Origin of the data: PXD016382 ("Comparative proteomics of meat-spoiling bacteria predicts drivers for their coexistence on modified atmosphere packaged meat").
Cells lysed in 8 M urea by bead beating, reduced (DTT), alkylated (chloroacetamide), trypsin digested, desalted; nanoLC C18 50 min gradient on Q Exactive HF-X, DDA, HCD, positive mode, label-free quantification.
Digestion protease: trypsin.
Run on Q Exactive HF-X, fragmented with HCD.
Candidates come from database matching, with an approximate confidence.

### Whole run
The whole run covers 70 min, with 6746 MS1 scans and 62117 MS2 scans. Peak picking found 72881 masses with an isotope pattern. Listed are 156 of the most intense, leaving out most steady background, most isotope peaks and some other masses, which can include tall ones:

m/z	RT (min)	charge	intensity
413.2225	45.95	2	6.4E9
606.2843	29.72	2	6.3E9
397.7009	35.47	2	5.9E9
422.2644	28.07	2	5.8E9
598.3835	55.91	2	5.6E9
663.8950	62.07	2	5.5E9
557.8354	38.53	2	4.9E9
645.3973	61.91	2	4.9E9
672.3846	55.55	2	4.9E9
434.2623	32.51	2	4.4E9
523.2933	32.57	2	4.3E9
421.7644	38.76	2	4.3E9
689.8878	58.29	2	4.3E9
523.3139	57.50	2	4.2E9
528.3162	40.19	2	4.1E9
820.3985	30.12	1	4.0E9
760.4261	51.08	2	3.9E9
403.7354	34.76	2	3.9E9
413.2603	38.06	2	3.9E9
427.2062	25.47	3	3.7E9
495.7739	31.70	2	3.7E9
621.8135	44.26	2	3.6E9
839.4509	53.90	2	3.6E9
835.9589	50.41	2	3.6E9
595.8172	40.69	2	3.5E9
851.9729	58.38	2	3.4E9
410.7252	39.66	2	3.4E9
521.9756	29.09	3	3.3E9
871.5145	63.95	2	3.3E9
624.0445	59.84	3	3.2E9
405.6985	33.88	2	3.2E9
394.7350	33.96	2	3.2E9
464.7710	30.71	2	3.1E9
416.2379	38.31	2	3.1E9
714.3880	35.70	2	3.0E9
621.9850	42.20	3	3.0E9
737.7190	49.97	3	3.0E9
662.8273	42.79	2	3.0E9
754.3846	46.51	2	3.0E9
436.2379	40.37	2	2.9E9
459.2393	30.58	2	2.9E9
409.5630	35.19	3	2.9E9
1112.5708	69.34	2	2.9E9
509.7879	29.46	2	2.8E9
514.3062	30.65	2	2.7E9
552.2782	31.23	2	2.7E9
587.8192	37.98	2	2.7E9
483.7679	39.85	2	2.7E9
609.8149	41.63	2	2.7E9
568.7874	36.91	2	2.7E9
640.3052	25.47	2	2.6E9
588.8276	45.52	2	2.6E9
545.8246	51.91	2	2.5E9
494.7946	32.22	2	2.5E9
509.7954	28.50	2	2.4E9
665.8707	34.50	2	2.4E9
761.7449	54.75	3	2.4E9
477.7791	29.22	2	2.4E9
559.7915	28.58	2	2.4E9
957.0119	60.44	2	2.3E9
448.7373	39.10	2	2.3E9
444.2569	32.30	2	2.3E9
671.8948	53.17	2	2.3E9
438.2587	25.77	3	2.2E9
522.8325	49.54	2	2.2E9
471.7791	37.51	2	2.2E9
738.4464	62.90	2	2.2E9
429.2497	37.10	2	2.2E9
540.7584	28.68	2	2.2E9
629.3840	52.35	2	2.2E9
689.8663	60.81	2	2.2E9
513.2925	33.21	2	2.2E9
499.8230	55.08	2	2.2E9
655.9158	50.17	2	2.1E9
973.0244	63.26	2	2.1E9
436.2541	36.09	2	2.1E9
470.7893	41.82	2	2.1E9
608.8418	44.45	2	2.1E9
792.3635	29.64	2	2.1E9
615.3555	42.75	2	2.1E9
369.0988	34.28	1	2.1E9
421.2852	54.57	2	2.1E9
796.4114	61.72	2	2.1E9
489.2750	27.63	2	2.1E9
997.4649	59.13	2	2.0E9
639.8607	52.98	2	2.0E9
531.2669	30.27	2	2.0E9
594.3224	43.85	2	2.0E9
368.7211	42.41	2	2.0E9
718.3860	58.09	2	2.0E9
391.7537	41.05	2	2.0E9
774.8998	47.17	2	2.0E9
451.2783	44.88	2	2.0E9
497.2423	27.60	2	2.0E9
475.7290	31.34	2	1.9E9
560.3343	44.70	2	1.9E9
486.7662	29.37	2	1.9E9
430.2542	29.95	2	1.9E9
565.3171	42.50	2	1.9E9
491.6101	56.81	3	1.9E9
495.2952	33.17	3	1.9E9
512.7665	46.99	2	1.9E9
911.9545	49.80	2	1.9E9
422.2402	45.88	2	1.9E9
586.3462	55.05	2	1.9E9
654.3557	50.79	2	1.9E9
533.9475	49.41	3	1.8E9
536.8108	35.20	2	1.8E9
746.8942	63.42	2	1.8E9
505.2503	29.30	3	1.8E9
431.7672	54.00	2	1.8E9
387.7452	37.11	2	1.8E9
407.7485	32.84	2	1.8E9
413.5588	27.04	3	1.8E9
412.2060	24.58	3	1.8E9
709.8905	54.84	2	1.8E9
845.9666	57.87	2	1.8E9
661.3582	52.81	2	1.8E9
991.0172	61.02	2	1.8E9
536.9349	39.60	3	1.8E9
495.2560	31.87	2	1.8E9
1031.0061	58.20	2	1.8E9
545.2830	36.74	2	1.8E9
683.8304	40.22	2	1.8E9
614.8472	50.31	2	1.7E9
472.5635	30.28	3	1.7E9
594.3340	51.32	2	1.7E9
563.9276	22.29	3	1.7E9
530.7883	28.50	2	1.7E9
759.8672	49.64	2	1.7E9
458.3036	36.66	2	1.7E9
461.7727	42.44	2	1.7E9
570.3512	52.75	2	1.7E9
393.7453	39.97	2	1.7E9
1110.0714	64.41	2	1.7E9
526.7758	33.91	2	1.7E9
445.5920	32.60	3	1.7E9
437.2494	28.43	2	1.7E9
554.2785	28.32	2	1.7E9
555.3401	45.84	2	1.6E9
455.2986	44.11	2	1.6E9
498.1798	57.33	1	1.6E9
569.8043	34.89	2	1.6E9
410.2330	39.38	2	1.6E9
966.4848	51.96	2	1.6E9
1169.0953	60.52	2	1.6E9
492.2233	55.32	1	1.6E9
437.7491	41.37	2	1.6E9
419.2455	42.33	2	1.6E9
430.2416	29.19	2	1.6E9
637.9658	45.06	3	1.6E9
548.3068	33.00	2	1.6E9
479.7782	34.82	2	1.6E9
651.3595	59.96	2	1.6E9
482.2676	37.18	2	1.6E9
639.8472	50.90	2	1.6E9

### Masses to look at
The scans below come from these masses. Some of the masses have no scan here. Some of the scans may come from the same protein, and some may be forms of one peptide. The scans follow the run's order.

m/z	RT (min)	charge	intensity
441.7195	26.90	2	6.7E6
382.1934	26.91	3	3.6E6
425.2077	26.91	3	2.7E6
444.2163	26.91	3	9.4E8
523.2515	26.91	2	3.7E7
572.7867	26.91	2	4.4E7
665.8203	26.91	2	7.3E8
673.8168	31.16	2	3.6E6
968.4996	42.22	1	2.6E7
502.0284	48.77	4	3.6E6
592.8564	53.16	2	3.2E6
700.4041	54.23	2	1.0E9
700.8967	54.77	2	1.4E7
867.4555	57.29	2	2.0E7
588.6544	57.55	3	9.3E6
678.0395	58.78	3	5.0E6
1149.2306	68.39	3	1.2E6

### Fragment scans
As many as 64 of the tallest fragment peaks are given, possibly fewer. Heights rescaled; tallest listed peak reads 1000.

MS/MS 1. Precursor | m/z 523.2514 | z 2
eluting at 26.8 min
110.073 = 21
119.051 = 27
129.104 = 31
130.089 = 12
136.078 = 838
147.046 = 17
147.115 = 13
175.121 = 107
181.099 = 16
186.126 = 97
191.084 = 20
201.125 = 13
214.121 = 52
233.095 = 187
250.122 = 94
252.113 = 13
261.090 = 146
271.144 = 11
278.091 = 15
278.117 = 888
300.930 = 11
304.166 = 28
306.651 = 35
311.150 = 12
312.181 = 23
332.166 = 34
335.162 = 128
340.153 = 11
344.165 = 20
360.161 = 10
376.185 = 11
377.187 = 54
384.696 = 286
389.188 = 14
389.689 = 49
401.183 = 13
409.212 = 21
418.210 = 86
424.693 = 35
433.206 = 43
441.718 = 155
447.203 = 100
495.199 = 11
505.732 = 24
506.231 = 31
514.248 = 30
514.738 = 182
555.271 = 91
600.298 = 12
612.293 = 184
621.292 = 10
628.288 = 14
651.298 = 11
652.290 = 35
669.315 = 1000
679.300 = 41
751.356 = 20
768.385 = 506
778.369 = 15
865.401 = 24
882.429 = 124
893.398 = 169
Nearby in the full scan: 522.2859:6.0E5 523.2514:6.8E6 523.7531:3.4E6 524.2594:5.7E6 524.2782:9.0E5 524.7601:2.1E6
Putative peptide: YNVGGHNER
Assignment confidence: 99%
Annotated peaks: {"110.073": "H immonium", "136.078": "Y immonium", "175.121": "y1", "186.126": "int(NV-CO)", "214.121": "int(NV)", "250.122": "a2", "252.113": "int(HN)", "261.090": "b2-NH3", "271.144": "int(NVG)", "278.117": "b2", "304.166": "y2", "306.651": "y5 2+", "335.162": "y6 2+", "360.161": "b3-NH3", "376.185": "y7-NH3 2+", "377.187": "b3", "384.696": "y7 2+", "401.183": "y3-NH3", "418.210": "y3", "433.206": "y8-NH3 2+", "441.718": "y8 2+", "514.248": "precursor-H2O 2+", "514.738": "precursor-NH3 2+", "555.271": "y4", "600.298": "a6", "612.293": "y5", "628.288": "b6", "652.290": "y6-NH3", "669.315": "y6", "751.356": "y7-NH3", "768.385": "y7", "865.401": "y8-NH3", "882.429": "y8"}

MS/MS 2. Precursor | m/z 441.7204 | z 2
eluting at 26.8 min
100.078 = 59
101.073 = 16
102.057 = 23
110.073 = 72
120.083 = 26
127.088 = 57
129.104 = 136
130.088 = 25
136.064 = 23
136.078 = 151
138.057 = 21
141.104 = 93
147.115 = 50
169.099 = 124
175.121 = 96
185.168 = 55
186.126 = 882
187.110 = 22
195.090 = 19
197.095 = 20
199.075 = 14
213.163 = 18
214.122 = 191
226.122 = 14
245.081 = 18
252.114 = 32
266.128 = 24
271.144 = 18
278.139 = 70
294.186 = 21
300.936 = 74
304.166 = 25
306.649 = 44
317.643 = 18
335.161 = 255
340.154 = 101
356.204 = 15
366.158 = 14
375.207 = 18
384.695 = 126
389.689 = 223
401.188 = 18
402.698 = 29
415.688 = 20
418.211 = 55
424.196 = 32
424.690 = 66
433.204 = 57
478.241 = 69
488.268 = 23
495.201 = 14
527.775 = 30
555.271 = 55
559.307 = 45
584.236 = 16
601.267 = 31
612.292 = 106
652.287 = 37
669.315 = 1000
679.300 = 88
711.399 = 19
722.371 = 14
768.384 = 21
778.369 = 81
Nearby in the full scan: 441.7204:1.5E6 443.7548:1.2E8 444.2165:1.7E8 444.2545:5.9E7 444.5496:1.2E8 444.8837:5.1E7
Against scan 1, the neutral mass is about 163.06 Da lighter. The two peak together, so the shorter may have broken off the longer in the ion source. The peaks in common include scan 1's y3, y4, y5, y5 2+, y6, y6 2+, y7 and y7 2+. Moved by the same mass: scan 1's b3 to 214.122 (b2 here).
Putative peptide: NVGGHNER
Assignment confidence: 99%
Annotated peaks: {"102.057": "E immonium", "110.073": "H immonium", "175.121": "y1", "186.126": "a2", "195.090": "int(GH)", "197.095": "b2-NH3", "214.122": "b2", "252.114": "int(HN)", "271.144": "b3", "278.139": "y4 2+", "304.166": "y2", "306.649": "y5 2+", "335.161": "y6 2+", "366.158": "int(GGHN)", "384.695": "y7 2+", "401.188": "y3-NH3", "418.211": "y3", "433.204": "precursor-NH3 2+", "555.271": "y4", "612.292": "y5", "652.287": "y6-NH3", "669.315": "y6", "768.384": "y7"}

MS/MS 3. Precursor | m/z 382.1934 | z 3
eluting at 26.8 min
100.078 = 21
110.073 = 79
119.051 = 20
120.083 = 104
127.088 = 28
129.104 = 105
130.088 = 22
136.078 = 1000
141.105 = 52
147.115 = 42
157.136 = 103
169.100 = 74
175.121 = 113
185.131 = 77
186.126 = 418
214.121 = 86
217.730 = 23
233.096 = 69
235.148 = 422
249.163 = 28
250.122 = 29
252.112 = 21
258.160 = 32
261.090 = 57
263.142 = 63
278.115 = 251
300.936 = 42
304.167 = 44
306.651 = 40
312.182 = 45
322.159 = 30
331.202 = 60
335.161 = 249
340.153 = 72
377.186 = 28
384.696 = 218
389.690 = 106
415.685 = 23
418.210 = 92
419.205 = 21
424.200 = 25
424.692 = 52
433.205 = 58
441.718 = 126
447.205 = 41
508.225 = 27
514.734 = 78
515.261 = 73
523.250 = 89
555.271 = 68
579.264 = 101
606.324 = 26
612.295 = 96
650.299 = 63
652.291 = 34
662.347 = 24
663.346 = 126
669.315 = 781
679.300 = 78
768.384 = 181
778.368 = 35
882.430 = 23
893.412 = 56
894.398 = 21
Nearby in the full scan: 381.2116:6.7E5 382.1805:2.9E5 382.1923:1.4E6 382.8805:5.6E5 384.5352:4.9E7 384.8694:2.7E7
Compared with scan 1, this peptide measures about 99.07 Da heavier. The two peak together, so the shorter may have broken off the longer in the ion source. Shared peaks include that scan's y5, y5 2+, y6, y6 2+, y7, y7 2+, y8 and y8 2+. Moved by the same mass: scan 1's b2 to 377.186 (b3 here).
Putative peptide: VYNVGGHNER
Assignment confidence: 99%
Annotated peaks: {"110.073": "H immonium", "136.078": "Y immonium", "175.121": "y1", "186.126": "int(NV-CO)", "214.121": "int(NV)", "235.148": "a2", "250.122": "int(YN-CO)", "252.112": "int(HN)", "263.142": "b2", "278.115": "int(YN)", "304.167": "y2", "306.651": "y5 2+", "335.161": "y6 2+", "377.186": "b3", "384.696": "y7 2+", "418.210": "y3", "433.205": "y8-NH3 2+", "441.718": "y8 2+", "514.734": "y9-NH3 2+", "523.250": "y9 2+", "555.271": "y4", "612.295": "y5", "652.291": "y6-NH3", "669.315": "y6", "768.384": "y7", "882.430": "y8"}

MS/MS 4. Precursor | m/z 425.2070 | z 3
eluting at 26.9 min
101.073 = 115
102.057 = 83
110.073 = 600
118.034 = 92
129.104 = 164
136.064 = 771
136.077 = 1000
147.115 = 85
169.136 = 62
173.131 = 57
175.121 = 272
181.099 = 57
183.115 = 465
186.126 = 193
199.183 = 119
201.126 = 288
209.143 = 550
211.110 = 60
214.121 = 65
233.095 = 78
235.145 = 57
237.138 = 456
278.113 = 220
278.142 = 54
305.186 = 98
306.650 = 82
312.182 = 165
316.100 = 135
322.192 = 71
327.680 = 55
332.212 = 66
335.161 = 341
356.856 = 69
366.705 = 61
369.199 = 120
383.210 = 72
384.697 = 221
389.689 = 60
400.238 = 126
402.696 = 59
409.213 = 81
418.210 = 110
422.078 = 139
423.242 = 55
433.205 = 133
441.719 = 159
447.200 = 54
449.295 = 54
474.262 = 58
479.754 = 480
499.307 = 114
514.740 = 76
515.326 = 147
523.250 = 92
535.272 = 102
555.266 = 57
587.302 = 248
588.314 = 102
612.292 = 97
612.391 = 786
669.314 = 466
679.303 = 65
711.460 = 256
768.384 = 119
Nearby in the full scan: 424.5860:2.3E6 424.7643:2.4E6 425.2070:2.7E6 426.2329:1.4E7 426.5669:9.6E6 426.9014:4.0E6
Against scan 3, this peptide measures about 129.04 Da heavier. The two peak together, so the shorter may have broken off the longer in the ion source. Shared peaks include that scan's y5, y5 2+, y6, y6 2+, y7, y7 2+, y8 2+ and y9 2+.
Putative peptide: EVYNVGGHNER
Assignment confidence: 99%
Annotated peaks: {"102.057": "a1", "110.073": "H immonium", "136.077": "Y immonium", "175.121": "y1", "201.126": "a2", "211.110": "b2-H2O", "214.121": "int(VGG)", "306.650": "y5 2+", "335.161": "y6 2+", "384.697": "y7 2+", "418.210": "y3", "433.205": "y8-NH3 2+", "441.719": "y8 2+", "514.740": "y9-NH3 2+", "523.250": "y9 2+", "555.266": "y4", "612.292": "y5", "669.314": "y6", "768.384": "y7"}

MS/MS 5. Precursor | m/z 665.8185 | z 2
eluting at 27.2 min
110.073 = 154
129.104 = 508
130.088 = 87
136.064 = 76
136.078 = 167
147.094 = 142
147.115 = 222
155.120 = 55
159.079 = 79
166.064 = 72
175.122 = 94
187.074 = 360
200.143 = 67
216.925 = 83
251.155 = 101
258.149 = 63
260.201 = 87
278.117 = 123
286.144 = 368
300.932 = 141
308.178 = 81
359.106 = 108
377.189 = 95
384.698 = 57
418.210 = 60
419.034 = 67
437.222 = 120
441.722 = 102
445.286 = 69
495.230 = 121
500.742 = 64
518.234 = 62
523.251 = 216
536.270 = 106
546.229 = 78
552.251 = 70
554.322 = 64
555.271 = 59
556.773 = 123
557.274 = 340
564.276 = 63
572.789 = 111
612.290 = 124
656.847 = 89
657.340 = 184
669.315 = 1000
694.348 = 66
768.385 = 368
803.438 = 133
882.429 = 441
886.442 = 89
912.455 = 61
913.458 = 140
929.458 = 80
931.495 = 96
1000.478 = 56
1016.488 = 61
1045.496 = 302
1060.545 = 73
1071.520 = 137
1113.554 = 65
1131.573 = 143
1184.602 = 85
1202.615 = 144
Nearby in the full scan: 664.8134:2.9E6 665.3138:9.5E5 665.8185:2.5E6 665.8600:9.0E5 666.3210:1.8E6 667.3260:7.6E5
Compared with scan 4, this peptide measures about 57.02 Da heavier. The two peak together, so the shorter may have broken off the longer in the ion source. Shared peaks include that scan's y3, y4, y5, y6, y7, y7 2+, y8 2+ and y9 2+.
Putative peptide: GEVYNVGGHNER
Assignment confidence: 99%
Annotated peaks: {"110.073": "H immonium", "136.078": "Y immonium", "159.079": "a2", "175.122": "y1", "187.074": "b2", "258.149": "a3", "278.117": "int(YN)", "286.144": "b3", "377.189": "int(VYN)", "384.698": "y7 2+", "418.210": "y3", "441.722": "y8 2+", "523.251": "y9 2+", "546.229": "b5-NH3", "555.271": "y4", "564.276": "y10-NH3 2+", "572.789": "y10 2+", "612.290": "y5", "669.315": "y6", "768.385": "y7", "882.429": "y8", "1045.496": "y9"}
Another precursor seems to contribute: KAAEQSAAENALK [z=2] - y1 147.115, b2 200.143, y2 260.201, y4 445.286, y8 803.438, b9 886.442, y9 931.495, b10 1000.478, y10 1060.545, b11 1071.520, y11 1131.573, b12 1184.602, y12 1202.615

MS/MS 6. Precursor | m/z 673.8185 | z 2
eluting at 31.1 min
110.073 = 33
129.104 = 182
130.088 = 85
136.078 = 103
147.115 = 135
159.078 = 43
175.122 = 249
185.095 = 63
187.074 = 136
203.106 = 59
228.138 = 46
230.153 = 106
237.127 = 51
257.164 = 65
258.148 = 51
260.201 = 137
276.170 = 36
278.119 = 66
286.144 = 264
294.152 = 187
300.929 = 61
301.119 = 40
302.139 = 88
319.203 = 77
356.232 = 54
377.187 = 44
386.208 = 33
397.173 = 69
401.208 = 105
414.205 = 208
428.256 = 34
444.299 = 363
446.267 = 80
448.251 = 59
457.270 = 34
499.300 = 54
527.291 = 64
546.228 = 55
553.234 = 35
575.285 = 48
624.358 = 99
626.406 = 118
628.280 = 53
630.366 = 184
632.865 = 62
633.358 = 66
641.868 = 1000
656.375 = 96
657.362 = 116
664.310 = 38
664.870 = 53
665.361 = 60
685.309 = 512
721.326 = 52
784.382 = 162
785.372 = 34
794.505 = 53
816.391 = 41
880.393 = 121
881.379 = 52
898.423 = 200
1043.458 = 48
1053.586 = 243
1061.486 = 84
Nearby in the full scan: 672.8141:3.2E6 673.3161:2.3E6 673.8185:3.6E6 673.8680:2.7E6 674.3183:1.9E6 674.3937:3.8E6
Relative to scan 5, this peptide measures about 16.00 Da heavier. Recurring here: that scan's b2, b3 and y1. Shifted by that mass: that scan's y5 to 628.280, y6 to 685.309, y7 to 784.382, y8 to 898.423, y9 to 1061.486.
Putative peptide: GEVYNVGGH(ox)NER
Assignment confidence: 70%
Competing matches: another sequence or form (confidence 30%)
Annotated peaks: {"110.073": "H immonium", "136.078": "Y immonium", "159.078": "a2", "175.122": "y1", "187.074": "b2", "258.148": "a3", "286.144": "b3", "377.187": "int(VYN)", "546.228": "b5-NH3", "628.280": "y5", "685.309": "y6", "784.382": "y7", "898.423": "y8", "1043.458": "b10", "1061.486": "y9"}

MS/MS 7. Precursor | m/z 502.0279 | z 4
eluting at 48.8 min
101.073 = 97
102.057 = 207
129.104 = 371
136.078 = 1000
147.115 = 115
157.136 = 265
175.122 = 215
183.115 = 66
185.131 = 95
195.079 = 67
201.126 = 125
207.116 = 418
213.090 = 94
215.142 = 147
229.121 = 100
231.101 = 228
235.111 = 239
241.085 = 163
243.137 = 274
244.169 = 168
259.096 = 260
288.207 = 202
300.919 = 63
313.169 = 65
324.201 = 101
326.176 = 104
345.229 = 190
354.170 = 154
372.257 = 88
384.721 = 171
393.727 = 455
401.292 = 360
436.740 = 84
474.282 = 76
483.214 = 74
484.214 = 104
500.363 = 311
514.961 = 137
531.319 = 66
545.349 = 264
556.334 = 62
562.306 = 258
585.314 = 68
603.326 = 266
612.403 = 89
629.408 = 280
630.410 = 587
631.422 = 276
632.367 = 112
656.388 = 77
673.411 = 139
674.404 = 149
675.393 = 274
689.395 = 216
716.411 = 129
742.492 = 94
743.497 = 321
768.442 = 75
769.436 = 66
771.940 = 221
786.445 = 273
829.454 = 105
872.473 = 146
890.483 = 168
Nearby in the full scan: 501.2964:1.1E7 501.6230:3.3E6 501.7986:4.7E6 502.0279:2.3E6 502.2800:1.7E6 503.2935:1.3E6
Putative peptide: YAIDPTKLETELGW(ox)KPK
Assignment confidence: 35%
Competing matches: another sequence or form (confidence 65%)
Annotated peaks: {"102.057": "E immonium", "129.104": "y1-H2O", "136.078": "Y immonium", "147.115": "y1", "207.116": "a2", "235.111": "b2", "244.169": "y2", "326.176": "int(IDP)", "514.961": "y13 3+", "556.334": "y4-H2O", "771.940": "y13 2+", "829.454": "y14 2+"}

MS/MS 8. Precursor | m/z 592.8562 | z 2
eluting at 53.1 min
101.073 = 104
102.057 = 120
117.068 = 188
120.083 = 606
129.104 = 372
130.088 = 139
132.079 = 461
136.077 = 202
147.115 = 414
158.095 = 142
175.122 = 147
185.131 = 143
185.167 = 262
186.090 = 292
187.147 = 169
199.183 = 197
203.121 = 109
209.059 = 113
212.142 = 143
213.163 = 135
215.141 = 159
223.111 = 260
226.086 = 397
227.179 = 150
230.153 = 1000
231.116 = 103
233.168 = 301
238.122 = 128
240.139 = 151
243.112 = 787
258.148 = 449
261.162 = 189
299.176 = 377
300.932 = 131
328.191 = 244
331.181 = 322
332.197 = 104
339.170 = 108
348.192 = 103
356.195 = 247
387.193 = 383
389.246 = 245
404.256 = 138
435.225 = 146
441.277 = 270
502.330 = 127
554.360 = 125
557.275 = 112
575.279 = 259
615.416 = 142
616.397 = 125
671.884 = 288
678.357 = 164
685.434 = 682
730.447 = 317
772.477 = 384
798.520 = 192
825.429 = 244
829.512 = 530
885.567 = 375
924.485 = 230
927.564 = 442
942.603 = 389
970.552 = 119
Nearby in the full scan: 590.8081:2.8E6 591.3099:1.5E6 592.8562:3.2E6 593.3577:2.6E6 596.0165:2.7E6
Putative peptide: NQIVDIIIEK
Assignment confidence: 99%
Annotated peaks: {"101.073": "Q immonium", "102.057": "E immonium", "129.104": "y1-H2O", "130.088": "y1-NH3", "147.115": "y1", "226.086": "b2-NH3", "243.112": "b2", "258.148": "y2-H2O", "328.191": "int(IVD)", "339.170": "b3-NH3", "356.195": "b3", "389.246": "y3", "441.277": "int(IVDI)", "502.330": "y4", "615.416": "y5", "730.447": "y6", "829.512": "y7", "942.603": "y8"}

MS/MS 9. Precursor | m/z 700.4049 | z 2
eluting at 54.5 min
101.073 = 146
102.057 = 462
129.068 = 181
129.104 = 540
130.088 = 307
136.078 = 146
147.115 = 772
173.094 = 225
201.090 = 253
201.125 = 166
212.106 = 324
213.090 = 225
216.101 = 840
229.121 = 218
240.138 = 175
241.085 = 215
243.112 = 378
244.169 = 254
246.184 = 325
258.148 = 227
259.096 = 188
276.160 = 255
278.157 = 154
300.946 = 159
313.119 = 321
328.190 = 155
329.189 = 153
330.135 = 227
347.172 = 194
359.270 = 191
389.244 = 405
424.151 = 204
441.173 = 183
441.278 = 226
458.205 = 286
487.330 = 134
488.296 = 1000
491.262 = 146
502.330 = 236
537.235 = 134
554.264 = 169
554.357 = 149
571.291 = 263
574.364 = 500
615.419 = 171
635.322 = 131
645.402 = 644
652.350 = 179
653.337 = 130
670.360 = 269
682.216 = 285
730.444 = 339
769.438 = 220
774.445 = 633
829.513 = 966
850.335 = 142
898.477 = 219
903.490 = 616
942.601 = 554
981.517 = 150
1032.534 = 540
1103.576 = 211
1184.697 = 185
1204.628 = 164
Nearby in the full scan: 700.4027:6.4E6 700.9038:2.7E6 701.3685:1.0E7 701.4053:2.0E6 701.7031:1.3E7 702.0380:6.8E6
Against scan 8, the neutral mass is about 215.10 Da heavier. Shared peaks include that scan's y1, y3, y4, y5, y6, y7 and y8. Shifted by that mass: scan 8's b2 to 458.205 (b4 here), b3 to 571.291 (b5 here).
Putative peptide: TNNQIVDIIIEK
Assignment confidence: 99%
Annotated peaks: {"101.073": "Q immonium", "102.057": "E immonium", "129.104": "y1-H2O", "130.088": "y1-NH3", "147.115": "y1", "216.101": "b2", "258.148": "y2-H2O", "276.160": "y2", "313.119": "b3-NH3", "328.190": "int(IVD)", "389.244": "y3", "441.278": "int(IVDI)", "458.205": "b4", "502.330": "y4", "554.264": "b5-NH3", "571.291": "b5", "615.419": "y5", "652.350": "b6-H2O", "653.337": "b6-NH3", "670.360": "b6", "730.444": "y6", "829.513": "y7", "898.477": "b8", "942.601": "y8", "1184.697": "y10"}

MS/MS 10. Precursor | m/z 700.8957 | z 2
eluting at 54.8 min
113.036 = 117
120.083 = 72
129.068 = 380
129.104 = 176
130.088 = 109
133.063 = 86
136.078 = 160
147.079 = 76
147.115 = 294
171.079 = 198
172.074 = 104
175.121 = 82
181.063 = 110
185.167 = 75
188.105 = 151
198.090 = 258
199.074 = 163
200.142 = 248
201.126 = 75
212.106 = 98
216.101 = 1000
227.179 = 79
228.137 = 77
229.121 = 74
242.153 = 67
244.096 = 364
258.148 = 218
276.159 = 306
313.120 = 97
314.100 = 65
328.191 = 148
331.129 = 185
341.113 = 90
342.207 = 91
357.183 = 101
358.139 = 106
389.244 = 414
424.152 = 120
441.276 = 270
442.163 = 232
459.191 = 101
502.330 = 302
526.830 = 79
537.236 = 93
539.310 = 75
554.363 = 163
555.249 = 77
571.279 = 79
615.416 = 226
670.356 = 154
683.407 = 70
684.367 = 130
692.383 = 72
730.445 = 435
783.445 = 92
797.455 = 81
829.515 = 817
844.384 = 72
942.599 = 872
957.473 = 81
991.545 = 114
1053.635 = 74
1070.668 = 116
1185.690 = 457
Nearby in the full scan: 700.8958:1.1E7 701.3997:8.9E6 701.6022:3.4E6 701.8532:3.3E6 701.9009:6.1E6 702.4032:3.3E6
Relative to scan 9, the neutral mass is about 0.98 Da heavier. Shared peaks include scan 9's y1, y2, y3, y4, y5, y6, y7 and y8. Shifted by that mass: scan 9's b4 to 459.191, y10 to 1185.690.
Putative peptide: TNN(deam)QIVDIIIEK
Assignment confidence: 99%
Annotated peaks: {"129.104": "y1-H2O", "130.088": "y1-NH3", "147.115": "y1", "188.105": "a2", "198.090": "b2-H2O", "199.074": "b2-NH3", "201.126": "int(DI-CO)", "216.101": "b2", "227.179": "int(II)", "229.121": "int(DI)", "242.153": "int(QI)", "244.096": "int(N(deam)Q)", "258.148": "y2-H2O", "276.159": "y2", "313.120": "b3-H2O", "314.100": "b3-NH3", "328.191": "int(IVD)", "331.129": "b3", "342.207": "int(DII)", "357.183": "int(N(deam)QI)", "358.139": "int(NN(deam)Q)", "389.244": "y3", "441.276": "int(IVDI)", "442.163": "b4-NH3", "459.191": "b4", "502.330": "y4", "526.830": "y9-H2O 2+", "555.249": "b5-NH3", "615.416": "y5", "692.383": "precursor-NH3 2+", "730.445": "y6", "829.515": "y7", "942.599": "y8", "1053.635": "y9-NH3", "1070.668": "y9", "1185.690": "y10"}

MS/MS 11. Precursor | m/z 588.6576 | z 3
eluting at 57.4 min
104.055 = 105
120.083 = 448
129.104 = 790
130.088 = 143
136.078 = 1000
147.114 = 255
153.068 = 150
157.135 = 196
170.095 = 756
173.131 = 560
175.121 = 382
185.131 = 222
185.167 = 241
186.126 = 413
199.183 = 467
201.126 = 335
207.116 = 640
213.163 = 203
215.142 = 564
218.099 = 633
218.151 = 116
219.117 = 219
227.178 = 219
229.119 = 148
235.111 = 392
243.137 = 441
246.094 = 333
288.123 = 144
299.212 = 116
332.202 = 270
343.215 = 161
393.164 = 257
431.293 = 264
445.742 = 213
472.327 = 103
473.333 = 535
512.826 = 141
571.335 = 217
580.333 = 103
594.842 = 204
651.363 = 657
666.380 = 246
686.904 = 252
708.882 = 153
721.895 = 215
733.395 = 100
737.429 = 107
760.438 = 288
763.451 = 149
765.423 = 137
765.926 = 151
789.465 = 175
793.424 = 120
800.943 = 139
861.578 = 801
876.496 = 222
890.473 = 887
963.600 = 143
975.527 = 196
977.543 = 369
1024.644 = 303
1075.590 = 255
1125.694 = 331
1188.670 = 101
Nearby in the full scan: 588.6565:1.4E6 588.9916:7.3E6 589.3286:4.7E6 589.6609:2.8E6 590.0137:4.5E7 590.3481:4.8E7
Putative peptide: YAIDPTKLETELGWK
Assignment confidence: 95%
Annotated peaks: {"129.104": "y1-H2O", "130.088": "y1-NH3", "136.078": "Y immonium", "147.114": "y1", "207.116": "a2", "235.111": "b2", "651.363": "y11 2+", "708.882": "y12 2+", "733.395": "y6", "765.423": "y13 2+", "765.926": "y13 2+ M+1", "800.943": "y14 2+", "975.527": "y8"}

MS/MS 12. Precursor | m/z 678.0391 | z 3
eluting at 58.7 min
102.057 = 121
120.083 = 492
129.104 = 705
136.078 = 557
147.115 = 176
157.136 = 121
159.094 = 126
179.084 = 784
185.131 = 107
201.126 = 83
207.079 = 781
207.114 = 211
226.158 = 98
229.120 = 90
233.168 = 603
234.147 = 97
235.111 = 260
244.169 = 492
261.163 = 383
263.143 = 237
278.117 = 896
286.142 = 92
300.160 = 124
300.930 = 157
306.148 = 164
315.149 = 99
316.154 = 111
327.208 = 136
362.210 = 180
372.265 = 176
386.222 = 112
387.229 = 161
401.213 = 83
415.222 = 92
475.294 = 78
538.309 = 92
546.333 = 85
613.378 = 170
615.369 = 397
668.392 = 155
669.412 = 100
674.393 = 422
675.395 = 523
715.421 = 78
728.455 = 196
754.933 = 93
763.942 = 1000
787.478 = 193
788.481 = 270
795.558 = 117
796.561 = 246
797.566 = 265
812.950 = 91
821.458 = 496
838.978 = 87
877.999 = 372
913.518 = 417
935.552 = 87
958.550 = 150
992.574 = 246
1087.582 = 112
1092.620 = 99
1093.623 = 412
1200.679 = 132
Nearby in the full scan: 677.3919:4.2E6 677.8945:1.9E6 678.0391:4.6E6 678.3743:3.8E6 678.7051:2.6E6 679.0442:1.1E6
Putative peptide: (carb)-YAIDPTKLETELGWKPK
Assignment confidence: 85%
Competing matches: another sequence or form (confidence 15%)
Annotated peaks: {"102.057": "E immonium", "129.104": "y1-H2O", "136.078": "Y immonium", "147.115": "y1", "157.136": "int(AI-CO)", "159.094": "W immonium", "179.084": "a1", "185.131": "int(AI)", "201.126": "int(ID-CO)", "207.079": "b1", "226.158": "y2-H2O", "229.120": "int(ID)", "244.169": "y2", "278.117": "b2", "300.160": "int(AID)", "327.208": "int(PTK)", "372.265": "y3", "615.369": "y5", "715.421": "y12 2+", "728.455": "y6", "754.933": "y13-H2O 2+", "763.942": "y13 2+", "812.950": "y14-NH3 2+", "821.458": "y14 2+", "877.999": "y15 2+", "913.518": "y16 2+", "958.550": "y8", "1200.679": "y10"}

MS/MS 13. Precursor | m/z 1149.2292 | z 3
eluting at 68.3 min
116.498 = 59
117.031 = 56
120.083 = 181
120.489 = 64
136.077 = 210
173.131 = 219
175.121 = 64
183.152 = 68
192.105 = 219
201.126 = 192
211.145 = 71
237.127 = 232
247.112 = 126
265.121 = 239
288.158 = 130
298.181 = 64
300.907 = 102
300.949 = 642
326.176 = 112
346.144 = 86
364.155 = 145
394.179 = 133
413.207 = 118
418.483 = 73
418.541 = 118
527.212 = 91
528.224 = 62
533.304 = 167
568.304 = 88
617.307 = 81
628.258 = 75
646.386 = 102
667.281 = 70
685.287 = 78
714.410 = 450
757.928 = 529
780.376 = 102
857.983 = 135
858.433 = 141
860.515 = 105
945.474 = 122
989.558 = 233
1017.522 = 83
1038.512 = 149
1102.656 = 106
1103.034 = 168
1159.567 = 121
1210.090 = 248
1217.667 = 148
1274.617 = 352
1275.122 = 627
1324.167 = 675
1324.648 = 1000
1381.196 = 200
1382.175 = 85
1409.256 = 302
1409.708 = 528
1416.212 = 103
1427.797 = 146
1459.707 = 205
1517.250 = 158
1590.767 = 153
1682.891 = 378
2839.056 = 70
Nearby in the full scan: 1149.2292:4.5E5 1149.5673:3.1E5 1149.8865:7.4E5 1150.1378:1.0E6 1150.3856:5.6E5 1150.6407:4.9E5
Putative peptide: YTFDTGIVETIEWYQNNEAWWRPLQER with an M+1 precursor
Assignment confidence: 90%
Annotated peaks: {"120.083": "F immonium", "136.077": "Y immonium", "175.121": "y1", "237.127": "a2", "247.112": "b2-H2O", "265.121": "b2", "346.144": "int(TFD-H2O)", "364.155": "int(TFD)", "394.179": "b3-H2O", "527.212": "b4", "628.258": "b5", "667.281": "b6-H2O", "685.287": "b6", "780.376": "b7-H2O", "945.474": "y14 2+", "1038.512": "y15 2+", "1103.034": "y16 2+", "1159.567": "y17 2+", "1210.090": "y18 2+", "1274.617": "y19 2+", "1275.122": "y19 2+ M+1", "1324.167": "y20 2+", "1459.707": "y23 2+", "1517.250": "y24 2+", "1590.767": "y25 2+"}

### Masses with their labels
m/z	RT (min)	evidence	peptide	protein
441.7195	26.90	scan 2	NVGGHNER	rfbB
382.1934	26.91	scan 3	VYNVGGHNER	rfbB
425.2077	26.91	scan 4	EVYNVGGHNER	rfbB
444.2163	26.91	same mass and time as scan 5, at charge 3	GEVYNVGGHNER	rfbB
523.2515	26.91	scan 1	YNVGGHNER	rfbB
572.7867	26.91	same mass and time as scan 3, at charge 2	VYNVGGHNER	rfbB
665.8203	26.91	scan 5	GEVYNVGGHNER	rfbB
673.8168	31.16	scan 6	GEVYNVGGH(ox)NER (uncertain)	rfbB, if the peptide is right
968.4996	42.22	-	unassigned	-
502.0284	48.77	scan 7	YAIDPTKLETELGW(ox)KPK (only a guess)	rfbB, if the peptide is right
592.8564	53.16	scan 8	NQIVDIIIEK	rfbB
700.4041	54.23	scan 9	TNNQIVDIIIEK	rfbB
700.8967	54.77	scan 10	TNN(deam)QIVDIIIEK	rfbB
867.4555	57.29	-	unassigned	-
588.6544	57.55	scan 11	YAIDPTKLETELGWK	rfbB
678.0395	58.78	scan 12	(carb)-YAIDPTKLETELGWKPK	rfbB
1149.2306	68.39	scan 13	YTFDTGIVETIEWYQNNEAWWRPLQER with an M+1 precursor	rfbB

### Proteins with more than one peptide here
- Scans 1, 2, 3, 4, 5, 8, 9, 10, 11, 12 and 13: 10 peptides of dTDP-glucose 4,6-dehydratase (rfbB, A0A4R9CNZ2). These scans cover residues 236-259 and 280-323 of its 328 residues. Scans 6 and 7 may belong here too.